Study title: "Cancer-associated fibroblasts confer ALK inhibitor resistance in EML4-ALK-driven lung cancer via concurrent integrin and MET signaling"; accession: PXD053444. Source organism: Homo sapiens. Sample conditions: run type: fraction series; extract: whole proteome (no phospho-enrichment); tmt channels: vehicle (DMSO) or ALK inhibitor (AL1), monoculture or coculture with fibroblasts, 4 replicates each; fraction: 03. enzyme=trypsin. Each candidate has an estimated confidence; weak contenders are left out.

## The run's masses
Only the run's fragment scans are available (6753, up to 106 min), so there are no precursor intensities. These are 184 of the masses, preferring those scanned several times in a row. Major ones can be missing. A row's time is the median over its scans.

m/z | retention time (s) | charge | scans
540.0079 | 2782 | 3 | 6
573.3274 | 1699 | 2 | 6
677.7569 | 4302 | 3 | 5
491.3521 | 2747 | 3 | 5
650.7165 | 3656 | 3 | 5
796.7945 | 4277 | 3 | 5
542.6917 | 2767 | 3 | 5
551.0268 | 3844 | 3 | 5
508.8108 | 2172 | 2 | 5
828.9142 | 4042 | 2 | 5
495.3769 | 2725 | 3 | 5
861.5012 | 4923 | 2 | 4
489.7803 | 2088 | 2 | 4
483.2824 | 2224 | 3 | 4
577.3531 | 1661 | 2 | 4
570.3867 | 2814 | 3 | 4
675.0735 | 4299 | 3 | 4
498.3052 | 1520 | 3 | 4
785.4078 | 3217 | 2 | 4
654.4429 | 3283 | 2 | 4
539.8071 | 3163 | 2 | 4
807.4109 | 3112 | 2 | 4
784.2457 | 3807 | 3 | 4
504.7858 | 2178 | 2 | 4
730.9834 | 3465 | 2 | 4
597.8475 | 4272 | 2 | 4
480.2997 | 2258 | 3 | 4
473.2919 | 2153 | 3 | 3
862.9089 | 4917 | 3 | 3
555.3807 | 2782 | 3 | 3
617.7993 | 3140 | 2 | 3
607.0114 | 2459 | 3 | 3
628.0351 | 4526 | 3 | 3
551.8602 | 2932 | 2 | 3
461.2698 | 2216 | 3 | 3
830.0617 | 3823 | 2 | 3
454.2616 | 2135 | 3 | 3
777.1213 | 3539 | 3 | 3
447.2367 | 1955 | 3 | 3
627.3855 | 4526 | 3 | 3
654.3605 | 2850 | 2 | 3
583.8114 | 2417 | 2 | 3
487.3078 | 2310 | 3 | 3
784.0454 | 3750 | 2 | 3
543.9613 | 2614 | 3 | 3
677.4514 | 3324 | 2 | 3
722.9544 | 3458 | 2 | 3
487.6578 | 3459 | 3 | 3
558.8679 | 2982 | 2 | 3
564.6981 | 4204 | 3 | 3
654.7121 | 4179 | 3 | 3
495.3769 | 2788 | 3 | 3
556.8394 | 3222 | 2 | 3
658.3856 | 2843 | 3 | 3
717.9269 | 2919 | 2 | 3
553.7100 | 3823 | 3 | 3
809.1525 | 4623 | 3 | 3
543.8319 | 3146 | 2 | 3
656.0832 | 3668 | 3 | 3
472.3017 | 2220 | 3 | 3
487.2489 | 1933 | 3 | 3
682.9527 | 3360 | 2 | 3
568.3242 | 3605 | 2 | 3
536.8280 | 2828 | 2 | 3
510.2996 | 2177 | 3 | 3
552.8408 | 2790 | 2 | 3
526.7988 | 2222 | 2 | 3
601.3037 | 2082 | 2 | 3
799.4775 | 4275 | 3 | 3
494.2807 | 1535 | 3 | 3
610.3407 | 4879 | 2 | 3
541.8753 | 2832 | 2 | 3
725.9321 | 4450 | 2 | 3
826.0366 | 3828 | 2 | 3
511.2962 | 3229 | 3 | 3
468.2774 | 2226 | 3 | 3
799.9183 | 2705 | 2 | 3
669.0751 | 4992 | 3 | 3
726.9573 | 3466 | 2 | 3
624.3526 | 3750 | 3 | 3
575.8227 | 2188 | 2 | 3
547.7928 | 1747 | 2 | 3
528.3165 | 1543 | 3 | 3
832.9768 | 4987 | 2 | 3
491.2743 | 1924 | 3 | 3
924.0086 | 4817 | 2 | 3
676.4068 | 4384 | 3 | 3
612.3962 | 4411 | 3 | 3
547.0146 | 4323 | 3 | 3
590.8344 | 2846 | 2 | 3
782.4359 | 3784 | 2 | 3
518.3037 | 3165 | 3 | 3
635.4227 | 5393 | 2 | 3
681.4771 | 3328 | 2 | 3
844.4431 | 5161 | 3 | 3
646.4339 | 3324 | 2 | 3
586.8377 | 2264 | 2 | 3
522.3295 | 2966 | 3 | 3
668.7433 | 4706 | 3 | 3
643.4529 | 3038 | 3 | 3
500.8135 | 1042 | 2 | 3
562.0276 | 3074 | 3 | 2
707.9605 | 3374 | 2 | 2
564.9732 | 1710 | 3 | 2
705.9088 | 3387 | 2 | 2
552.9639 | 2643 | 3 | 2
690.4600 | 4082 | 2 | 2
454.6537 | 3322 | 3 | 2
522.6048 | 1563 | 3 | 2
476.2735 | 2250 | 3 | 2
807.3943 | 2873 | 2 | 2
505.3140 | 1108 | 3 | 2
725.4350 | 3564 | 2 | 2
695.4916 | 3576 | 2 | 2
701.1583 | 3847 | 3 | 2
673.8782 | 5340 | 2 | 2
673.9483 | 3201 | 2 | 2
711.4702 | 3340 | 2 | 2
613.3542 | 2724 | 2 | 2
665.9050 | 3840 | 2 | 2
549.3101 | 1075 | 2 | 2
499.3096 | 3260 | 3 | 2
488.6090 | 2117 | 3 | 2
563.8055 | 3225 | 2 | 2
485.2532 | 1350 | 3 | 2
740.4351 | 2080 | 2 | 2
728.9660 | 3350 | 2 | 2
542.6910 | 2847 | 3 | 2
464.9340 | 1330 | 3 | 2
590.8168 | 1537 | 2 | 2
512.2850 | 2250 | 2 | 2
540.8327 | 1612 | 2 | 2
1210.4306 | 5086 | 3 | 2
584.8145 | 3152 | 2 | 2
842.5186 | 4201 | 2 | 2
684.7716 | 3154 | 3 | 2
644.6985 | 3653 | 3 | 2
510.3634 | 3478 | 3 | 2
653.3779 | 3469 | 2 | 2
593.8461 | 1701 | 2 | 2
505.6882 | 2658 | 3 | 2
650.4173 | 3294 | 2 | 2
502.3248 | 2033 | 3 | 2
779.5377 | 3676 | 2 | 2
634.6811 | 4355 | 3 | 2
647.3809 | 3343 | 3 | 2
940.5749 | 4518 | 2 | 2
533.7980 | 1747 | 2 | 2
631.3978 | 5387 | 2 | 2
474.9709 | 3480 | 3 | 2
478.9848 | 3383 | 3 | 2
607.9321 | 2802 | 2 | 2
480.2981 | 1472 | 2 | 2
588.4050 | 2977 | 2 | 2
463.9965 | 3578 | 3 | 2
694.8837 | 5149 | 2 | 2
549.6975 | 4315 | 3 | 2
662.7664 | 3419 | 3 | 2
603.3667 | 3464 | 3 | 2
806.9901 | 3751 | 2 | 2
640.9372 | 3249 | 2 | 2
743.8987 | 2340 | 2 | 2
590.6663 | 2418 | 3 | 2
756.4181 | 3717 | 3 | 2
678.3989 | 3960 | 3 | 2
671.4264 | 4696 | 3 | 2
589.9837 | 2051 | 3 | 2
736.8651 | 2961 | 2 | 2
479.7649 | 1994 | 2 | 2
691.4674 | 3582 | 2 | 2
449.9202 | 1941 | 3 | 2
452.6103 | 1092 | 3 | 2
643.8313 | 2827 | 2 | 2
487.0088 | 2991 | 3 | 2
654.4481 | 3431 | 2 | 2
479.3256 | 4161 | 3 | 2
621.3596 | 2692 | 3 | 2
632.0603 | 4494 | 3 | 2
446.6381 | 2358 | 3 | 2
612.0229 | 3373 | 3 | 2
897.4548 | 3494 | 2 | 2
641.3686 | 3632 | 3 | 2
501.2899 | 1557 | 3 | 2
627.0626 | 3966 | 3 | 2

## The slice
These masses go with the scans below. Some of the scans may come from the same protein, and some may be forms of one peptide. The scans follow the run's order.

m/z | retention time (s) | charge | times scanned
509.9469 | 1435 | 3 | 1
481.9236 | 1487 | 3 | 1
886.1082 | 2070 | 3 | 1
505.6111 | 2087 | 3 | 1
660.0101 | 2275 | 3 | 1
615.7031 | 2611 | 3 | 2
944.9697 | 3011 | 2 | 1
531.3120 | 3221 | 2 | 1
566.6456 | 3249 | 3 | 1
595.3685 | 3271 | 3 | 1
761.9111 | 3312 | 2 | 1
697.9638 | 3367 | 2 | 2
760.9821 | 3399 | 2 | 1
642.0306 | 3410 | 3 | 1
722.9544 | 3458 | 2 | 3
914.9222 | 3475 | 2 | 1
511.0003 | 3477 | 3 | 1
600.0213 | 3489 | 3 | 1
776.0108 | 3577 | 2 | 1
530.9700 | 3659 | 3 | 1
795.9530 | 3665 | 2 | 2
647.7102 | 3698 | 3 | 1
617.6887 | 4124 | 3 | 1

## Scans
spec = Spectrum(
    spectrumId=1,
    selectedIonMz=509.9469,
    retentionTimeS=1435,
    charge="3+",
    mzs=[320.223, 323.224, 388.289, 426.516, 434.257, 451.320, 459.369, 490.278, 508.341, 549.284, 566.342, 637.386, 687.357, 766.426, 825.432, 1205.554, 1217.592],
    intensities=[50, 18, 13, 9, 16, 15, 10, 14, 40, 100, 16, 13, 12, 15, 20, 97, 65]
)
Possible identities:
* [TMTpro]-EDGREEGK[TMTpro]	almost certain
Ions assigned:
mz,ion
451.320,y1
508.341,y2
637.386,y3
766.426,y4
490.278,y6(2+)
434.257,b1
549.284,b2

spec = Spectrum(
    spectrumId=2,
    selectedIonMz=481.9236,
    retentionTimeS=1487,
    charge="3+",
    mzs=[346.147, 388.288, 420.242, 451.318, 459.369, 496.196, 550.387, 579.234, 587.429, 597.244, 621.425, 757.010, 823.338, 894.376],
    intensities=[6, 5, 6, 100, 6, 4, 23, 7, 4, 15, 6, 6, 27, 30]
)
Possible identities:
* NHPM[Oxidation]TPEAVK[TMTpro]	highly likely
* NH[Oxidation]PMTPEAVK[TMTpro]	less likely
Localization is not certain.
Ions assigned under the best match:
mz,ion
451.318,y1
550.387,y2
621.425,y3
496.196,b4
597.244,b5
823.338,b7
894.376,b8
579.234,b5-H2O

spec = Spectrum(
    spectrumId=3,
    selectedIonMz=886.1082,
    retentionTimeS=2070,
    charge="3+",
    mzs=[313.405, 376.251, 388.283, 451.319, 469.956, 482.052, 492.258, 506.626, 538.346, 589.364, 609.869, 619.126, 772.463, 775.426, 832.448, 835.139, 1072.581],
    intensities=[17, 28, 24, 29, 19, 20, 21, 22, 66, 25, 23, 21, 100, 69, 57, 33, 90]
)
Possible identities:
* [TMTpro]-AAAAADGPPAADGEDGQDPHSK[TMTpro]	highly likely
Ions assigned:
mz,ion
451.319,y1
538.346,y2
772.463,y4
376.251,b1
589.364,b4
775.426,b6
832.448,b7

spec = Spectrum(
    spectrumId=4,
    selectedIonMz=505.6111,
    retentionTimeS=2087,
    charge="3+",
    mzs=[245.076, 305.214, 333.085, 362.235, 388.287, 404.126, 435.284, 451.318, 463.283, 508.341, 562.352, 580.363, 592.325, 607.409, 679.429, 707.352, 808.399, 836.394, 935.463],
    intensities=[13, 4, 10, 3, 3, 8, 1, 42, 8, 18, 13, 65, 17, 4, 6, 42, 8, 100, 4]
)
Possible identities:
* [TMTpro]-GTEDEVEK[TMTpro]	almost certain
Ions assigned:
mz,ion
451.318,y1
580.363,y2
679.429,y3
362.235,b1
463.283,b2
592.325,b3
707.352,b4
836.394,b5
935.463,b6
562.352,y2-H2O
435.284,a2
808.399,a5
245.076,ED internal
305.214,tag ion

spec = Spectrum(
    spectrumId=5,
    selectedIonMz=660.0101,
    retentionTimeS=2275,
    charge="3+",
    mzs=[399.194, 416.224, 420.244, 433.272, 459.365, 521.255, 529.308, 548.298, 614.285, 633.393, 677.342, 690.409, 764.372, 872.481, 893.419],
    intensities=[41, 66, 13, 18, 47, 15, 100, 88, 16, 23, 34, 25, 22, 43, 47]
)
Possible identities:
* [TMTpro]-QDESEGRTIELPSGR	almost certain
Ions assigned:
mz,ion
416.224,y4
529.308,y5
872.481,y8
433.272,b1
548.298,b2
677.342,b3
764.372,b4
893.419,b5
399.194,y4-NH3

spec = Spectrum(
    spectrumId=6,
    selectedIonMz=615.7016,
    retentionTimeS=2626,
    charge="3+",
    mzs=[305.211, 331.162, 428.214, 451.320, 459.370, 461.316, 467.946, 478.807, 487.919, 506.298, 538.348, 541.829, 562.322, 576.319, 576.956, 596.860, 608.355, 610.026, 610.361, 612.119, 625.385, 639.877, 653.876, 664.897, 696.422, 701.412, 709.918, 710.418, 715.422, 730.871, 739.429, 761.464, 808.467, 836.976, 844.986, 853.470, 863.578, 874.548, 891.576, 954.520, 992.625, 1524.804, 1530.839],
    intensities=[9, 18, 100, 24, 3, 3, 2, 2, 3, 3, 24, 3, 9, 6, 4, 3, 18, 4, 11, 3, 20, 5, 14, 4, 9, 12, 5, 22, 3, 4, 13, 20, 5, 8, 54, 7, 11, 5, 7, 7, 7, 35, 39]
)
Possible identities:
* [TMTpro]-RLGFITNNSSK[TMTpro]	almost certain
Ions assigned:
mz,ion
451.320,y1
538.348,y2
625.385,y3
739.429,y4
853.470,y5
954.520,y6
461.316,b1
891.576,b5
992.625,b6
608.355,y3-NH3
761.464,b4-NH3
874.548,b5-NH3
863.578,a5
610.026,prec-NH3(3+)

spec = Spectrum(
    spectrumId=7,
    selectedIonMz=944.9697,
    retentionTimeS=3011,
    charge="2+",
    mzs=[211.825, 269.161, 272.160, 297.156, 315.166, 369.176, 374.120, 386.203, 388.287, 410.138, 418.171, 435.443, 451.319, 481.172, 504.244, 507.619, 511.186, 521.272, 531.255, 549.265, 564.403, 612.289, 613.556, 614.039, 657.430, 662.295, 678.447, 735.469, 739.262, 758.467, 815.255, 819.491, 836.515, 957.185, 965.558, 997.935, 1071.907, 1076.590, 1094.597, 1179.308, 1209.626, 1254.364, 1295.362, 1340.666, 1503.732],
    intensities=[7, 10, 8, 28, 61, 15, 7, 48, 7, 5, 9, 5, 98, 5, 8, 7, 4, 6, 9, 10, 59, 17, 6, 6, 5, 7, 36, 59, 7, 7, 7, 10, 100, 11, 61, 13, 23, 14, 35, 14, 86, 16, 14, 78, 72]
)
Possible identities:
* NSIAYMDEETGNLK[TMTpro]	almost certain
Ions assigned:
mz,ion
451.319,y1
564.403,y2
678.447,y3
735.469,y4
836.515,y5
965.558,y6
1094.597,y7
1209.626,y8
1340.666,y9
1503.732,y10
315.166,b3
386.203,b4
549.265,b5
819.491,y5-NH3
1076.590,y7-H2O
297.156,b3-H2O
369.176,b4-NH3
531.255,b5-H2O
662.295,b6-H2O
521.272,a5
272.160,SIA internal
374.120,DEE internal
410.138,YMD internal
481.172,AYMD internal

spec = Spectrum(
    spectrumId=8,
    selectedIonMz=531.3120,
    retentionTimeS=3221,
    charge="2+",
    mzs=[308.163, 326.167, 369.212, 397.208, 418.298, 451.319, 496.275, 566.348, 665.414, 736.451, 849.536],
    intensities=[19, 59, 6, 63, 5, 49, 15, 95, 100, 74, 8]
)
Possible identities:
* DPLAVDK[TMTpro]	almost certain
Ions assigned:
mz,ion
451.319,y1
566.348,y2
665.414,y3
736.451,y4
849.536,y5
326.167,b3
397.208,b4
496.275,b5
308.163,b3-H2O
369.212,a4

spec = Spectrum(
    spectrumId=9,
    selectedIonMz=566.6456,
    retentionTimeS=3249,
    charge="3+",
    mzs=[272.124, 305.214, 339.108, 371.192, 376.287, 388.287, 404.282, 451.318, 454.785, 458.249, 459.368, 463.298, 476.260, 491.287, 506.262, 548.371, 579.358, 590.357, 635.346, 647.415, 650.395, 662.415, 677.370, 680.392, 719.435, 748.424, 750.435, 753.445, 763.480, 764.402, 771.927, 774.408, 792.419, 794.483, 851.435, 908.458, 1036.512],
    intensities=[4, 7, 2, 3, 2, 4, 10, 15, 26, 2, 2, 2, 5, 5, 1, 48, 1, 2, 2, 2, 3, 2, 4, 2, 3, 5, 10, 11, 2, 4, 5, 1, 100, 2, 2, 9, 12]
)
Possible identities:
* [TMTpro]-WWSSGAGNPK[TMTpro]	almost certain
Ions assigned:
mz,ion
451.318,y1
548.371,y2
662.415,y3
719.435,y4
491.287,b1
677.370,b2
764.402,b3
851.435,b4
908.458,b5
1036.512,b7
463.298,a1
305.214,tag ion

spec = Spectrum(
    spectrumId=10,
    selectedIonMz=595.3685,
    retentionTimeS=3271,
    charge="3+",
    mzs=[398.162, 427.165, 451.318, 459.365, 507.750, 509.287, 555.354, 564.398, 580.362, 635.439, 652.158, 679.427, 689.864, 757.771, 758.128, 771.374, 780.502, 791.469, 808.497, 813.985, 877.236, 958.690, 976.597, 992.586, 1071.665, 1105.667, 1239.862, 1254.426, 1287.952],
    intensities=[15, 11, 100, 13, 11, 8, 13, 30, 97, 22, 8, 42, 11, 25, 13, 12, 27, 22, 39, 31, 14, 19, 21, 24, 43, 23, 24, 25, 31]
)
Possible identities:
* [TMTpro]-RSFIPSLVEK[TMTpro]	almost certain
Ions assigned:
mz,ion
451.318,y1
580.362,y2
679.427,y3
976.597,y6
808.497,b4
992.586,b6
1105.667,b7
1071.665,y7-H2O
791.469,b4-NH3
780.502,a4

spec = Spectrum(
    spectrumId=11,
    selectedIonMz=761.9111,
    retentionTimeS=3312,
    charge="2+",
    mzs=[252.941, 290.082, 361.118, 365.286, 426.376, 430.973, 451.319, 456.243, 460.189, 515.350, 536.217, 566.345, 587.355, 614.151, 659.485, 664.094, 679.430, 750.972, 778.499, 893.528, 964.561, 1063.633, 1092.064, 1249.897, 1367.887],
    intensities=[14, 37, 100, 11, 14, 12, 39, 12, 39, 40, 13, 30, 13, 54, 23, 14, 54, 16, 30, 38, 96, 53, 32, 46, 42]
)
Possible identities:
* C[Carbamidomethyl]EAVVADVLDK[TMTpro]	almost certain
Ions assigned:
mz,ion
451.319,y1
566.345,y2
679.430,y3
778.499,y4
893.528,y5
964.561,y6
1063.633,y7
290.082,b2
361.118,b3
460.189,b4

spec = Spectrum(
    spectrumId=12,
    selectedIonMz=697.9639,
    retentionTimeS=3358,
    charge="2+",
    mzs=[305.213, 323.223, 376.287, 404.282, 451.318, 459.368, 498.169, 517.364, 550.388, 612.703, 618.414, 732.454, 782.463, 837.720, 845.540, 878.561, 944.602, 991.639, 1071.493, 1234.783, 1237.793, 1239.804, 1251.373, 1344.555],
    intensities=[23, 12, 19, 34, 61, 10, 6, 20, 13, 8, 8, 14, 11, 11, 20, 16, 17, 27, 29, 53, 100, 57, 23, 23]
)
Possible identities:
* [TMTpro]-VITNLVK[TMTpro]	almost certain
Ions assigned:
mz,ion
451.318,y1
550.388,y2
878.561,y5
991.639,y6
404.282,b1
517.364,b2
618.414,b3
732.454,b4
845.540,b5
944.602,b6
376.287,a1
305.213,tag ion

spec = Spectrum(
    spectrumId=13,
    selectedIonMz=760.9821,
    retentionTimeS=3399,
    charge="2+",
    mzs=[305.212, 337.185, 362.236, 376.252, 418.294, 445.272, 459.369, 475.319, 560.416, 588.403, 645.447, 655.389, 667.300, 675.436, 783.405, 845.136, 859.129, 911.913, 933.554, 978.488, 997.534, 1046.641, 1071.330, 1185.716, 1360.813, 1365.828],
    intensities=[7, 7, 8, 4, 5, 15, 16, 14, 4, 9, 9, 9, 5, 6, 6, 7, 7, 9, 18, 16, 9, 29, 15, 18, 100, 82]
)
Possible identities: no confident match

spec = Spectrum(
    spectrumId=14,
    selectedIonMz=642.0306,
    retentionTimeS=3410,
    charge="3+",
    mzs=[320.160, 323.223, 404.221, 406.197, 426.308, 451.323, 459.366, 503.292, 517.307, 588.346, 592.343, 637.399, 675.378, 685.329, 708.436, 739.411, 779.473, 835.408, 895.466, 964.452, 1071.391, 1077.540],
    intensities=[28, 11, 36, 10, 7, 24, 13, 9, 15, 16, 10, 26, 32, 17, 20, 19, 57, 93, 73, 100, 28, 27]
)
Possible identities:
* [TMTpro]-GC[Carbamidomethyl]YPLHLAAWK[TMTpro]	almost certain
Ions assigned:
mz,ion
451.323,y1
637.399,y2
708.436,y3
779.473,y4
685.329,b3
895.466,b5

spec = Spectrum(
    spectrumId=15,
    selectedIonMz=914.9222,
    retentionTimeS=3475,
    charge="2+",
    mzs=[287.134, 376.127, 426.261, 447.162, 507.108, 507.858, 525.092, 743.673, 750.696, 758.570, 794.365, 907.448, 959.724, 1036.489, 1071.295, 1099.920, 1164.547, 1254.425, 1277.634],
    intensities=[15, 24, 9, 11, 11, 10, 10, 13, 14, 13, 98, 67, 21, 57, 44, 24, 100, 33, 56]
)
Possible identities:
* [TMTpro]-EMNDIEQIC[Carbamidomethyl]SQAS	highly likely
Ions assigned:
mz,ion
794.365,b4
907.448,b5
1036.489,b6
1164.547,b7
1277.634,b8
287.134,y3-H2O
376.127,C[Carbamidomethyl]SQ internal
447.162,C[Carbamidomethyl]SQA internal

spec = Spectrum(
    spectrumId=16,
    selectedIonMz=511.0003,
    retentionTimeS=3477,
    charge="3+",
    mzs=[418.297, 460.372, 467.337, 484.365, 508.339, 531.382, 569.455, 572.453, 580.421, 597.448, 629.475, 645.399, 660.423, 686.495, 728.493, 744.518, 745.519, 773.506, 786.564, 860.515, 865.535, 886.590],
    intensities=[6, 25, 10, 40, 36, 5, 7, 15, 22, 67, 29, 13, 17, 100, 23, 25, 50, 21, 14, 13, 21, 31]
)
Possible identities:
* [TMTpro]-LIELIHGK[TMTpro]	almost certain
Ions assigned:
mz,ion
508.339,y2
645.399,y3
418.297,b1
531.382,b2
660.423,b3
773.506,b4
886.590,b5

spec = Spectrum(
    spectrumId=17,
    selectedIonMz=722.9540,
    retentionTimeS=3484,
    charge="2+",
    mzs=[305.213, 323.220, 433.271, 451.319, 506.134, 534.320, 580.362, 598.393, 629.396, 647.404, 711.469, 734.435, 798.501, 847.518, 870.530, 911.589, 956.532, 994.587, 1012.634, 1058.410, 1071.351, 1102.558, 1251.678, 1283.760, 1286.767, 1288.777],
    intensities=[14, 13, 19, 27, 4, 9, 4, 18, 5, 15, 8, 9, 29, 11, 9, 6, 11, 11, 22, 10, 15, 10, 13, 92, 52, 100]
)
Possible identities:
* [TMTpro]-QTISLFK[TMTpro]	almost certain
Ions assigned:
mz,ion
451.319,y1
598.393,y2
711.469,y3
798.501,y4
911.589,y5
1012.634,y6
433.271,b1
534.320,b2
647.404,b3
734.435,b4
847.518,b5
994.587,b6
629.396,b3-H2O
305.213,tag ion

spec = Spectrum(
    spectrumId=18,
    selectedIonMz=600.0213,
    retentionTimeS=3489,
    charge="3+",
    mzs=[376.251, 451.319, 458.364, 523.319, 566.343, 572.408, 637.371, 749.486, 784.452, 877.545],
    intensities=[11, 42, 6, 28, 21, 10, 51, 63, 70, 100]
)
Possible identities:
* [TMTpro]-AFIIQHFADK[TMTpro]	almost certain
Ions assigned:
mz,ion
451.319,y1
566.343,y2
784.452,y4
376.251,b1
523.319,b2
749.486,b4
877.545,b5

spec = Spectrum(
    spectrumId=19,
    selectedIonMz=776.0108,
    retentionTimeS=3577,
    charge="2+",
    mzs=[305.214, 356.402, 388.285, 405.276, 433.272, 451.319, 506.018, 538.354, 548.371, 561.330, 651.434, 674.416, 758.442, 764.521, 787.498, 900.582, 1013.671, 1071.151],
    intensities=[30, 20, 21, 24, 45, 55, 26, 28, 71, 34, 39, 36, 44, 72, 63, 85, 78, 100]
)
Possible identities:
* [TMTpro]-QQLLLISK[TMTpro]	highly likely
Ions assigned:
mz,ion
451.319,y1
538.354,y2
651.434,y3
764.521,y4
433.272,b1
561.330,b2
674.416,b3
787.498,b4
900.582,b5
1013.671,b6
405.276,a1
305.214,tag ion

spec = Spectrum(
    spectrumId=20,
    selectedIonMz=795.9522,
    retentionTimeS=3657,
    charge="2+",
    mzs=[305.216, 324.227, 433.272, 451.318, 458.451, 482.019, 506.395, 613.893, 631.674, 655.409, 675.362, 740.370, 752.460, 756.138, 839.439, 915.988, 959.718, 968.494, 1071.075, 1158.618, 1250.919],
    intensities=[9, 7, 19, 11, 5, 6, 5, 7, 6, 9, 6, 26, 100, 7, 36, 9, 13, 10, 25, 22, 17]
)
Possible identities:
* [TMTpro]-QFC[Carbamidomethyl]VPGFK[TMTpro]	almost certain
Ions assigned:
mz,ion
451.318,y1
655.409,y3
752.460,y4
1158.618,y7
433.272,b1
740.370,b3
839.439,b4
305.216,tag ion

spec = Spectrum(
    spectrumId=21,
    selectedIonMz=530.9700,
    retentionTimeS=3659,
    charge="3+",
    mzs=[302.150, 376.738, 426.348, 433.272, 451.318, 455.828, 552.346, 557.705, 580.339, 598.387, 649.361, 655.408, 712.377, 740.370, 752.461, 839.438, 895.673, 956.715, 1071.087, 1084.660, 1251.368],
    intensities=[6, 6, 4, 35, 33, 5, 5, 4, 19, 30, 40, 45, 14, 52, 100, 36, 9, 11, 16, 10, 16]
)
The same neutral mass as scan 20, in a different charge state and at about the same time. Recurring here: scan 20's b1, b3, b4, y1, y3 and y4.
Possible identities:
* [TMTpro]-QFC[Carbamidomethyl]VPGFK[TMTpro]	almost certain
Ions assigned:
mz,ion
451.318,y1
598.387,y2
655.408,y3
752.461,y4
376.738,y4(2+)
433.272,b1
580.339,b2
740.370,b3
839.438,b4
552.346,a2
712.377,a3
302.150,PGF internal

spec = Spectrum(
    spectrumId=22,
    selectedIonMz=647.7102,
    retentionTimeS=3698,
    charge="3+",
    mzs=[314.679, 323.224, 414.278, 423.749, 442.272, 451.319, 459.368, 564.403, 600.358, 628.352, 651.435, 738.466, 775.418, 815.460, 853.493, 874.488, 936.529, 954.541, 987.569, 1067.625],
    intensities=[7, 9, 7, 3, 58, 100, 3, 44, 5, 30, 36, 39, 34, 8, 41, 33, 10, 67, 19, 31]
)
Possible identities:
* [TMTpro]-HWFVLTDSSLK[TMTpro]	almost certain
Ions assigned:
mz,ion
451.319,y1
564.403,y2
651.435,y3
738.466,y4
853.493,y5
954.541,y6
1067.625,y7
442.272,b1
628.352,b2
314.679,b2(2+)
775.418,b3
874.488,b4
987.569,b5
936.529,y6-H2O
414.278,a1
600.358,a2

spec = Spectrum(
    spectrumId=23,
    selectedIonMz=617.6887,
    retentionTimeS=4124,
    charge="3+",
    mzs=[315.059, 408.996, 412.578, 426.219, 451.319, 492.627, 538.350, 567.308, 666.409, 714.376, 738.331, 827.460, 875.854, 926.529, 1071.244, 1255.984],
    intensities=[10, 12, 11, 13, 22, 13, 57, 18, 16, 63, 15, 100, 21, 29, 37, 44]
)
Possible identities:
* [TMTpro]-FDFLVATSQSK[TMTpro]	almost certain
Ions assigned:
mz,ion
451.319,y1
538.350,y2
666.409,y3
567.308,b2
714.376,b3
827.460,b4
926.529,b5

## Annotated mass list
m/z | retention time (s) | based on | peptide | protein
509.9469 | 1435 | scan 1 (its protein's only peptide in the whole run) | [TMTpro]-EDGREEGK[TMTpro] | AKAP8L (rests on one peptide)
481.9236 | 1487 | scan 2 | NHPM[Oxidation]TPEAVK[TMTpro] (site uncertain) | HSD17B4
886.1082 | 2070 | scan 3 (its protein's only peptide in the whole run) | [TMTpro]-AAAAADGPPAADGEDGQDPHSK[TMTpro] | TXNDC5 (rests on one peptide)
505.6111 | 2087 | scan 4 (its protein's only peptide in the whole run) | [TMTpro]-GTEDEVEK[TMTpro] | TPM2 (rests on one peptide)
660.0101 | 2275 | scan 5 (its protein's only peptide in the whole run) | [TMTpro]-QDESEGRTIELPSGR | ZNF185 (rests on one peptide)
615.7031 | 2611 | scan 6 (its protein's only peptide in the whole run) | [TMTpro]-RLGFITNNSSK[TMTpro] | PGP (rests on one peptide)
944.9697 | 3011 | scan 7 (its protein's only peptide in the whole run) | NSIAYMDEETGNLK[TMTpro] | COL1A2 (rests on one peptide)
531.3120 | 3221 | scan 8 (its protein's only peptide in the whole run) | DPLAVDK[TMTpro] | S100A10 (rests on one peptide)
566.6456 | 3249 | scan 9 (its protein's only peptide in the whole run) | [TMTpro]-WWSSGAGNPK[TMTpro] | ACAD11 (rests on one peptide)
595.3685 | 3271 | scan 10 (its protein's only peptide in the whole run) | [TMTpro]-RSFIPSLVEK[TMTpro] | BOP1 (rests on one peptide)
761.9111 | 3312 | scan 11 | C[Carbamidomethyl]EAVVADVLDK[TMTpro] | HSD17B4
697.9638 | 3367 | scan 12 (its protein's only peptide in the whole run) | [TMTpro]-VITNLVK[TMTpro] | UBE3C (rests on one peptide)
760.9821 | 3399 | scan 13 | unassigned | -
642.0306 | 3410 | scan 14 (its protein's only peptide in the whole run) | [TMTpro]-GC[Carbamidomethyl]YPLHLAAWK[TMTpro] | ANKS1A (rests on one peptide)
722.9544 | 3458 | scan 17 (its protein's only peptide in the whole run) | [TMTpro]-QTISLFK[TMTpro] | CBL (rests on one peptide)
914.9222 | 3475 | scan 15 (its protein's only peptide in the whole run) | [TMTpro]-EMNDIEQIC[Carbamidomethyl]SQAS | XPNPEP3 (rests on one peptide)
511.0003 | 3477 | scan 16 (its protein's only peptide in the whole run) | [TMTpro]-LIELIHGK[TMTpro] | SETX (rests on one peptide)
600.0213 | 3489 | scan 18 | [TMTpro]-AFIIQHFADK[TMTpro] | MYO5A
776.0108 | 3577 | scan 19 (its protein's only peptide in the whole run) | [TMTpro]-QQLLLISK[TMTpro] | COG7 (rests on one peptide)
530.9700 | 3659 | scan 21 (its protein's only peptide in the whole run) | [TMTpro]-QFC[Carbamidomethyl]VPGFK[TMTpro] | SLC44A2 (rests on one peptide)
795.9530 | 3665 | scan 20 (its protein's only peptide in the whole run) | [TMTpro]-QFC[Carbamidomethyl]VPGFK[TMTpro] | SLC44A2 (rests on one peptide)
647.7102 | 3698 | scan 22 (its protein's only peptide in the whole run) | [TMTpro]-HWFVLTDSSLK[TMTpro] | TRIOBP (rests on one peptide)
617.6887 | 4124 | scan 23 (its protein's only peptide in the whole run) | [TMTpro]-FDFLVATSQSK[TMTpro] | SYNRG (rests on one peptide)

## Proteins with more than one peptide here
- Scans 2 and 11: 2 peptides of Peroxisomal multifunctional enzyme type 2 (HSD17B4, P51659). These scans cover residues 261-270 and 425-435 of its 736 residues.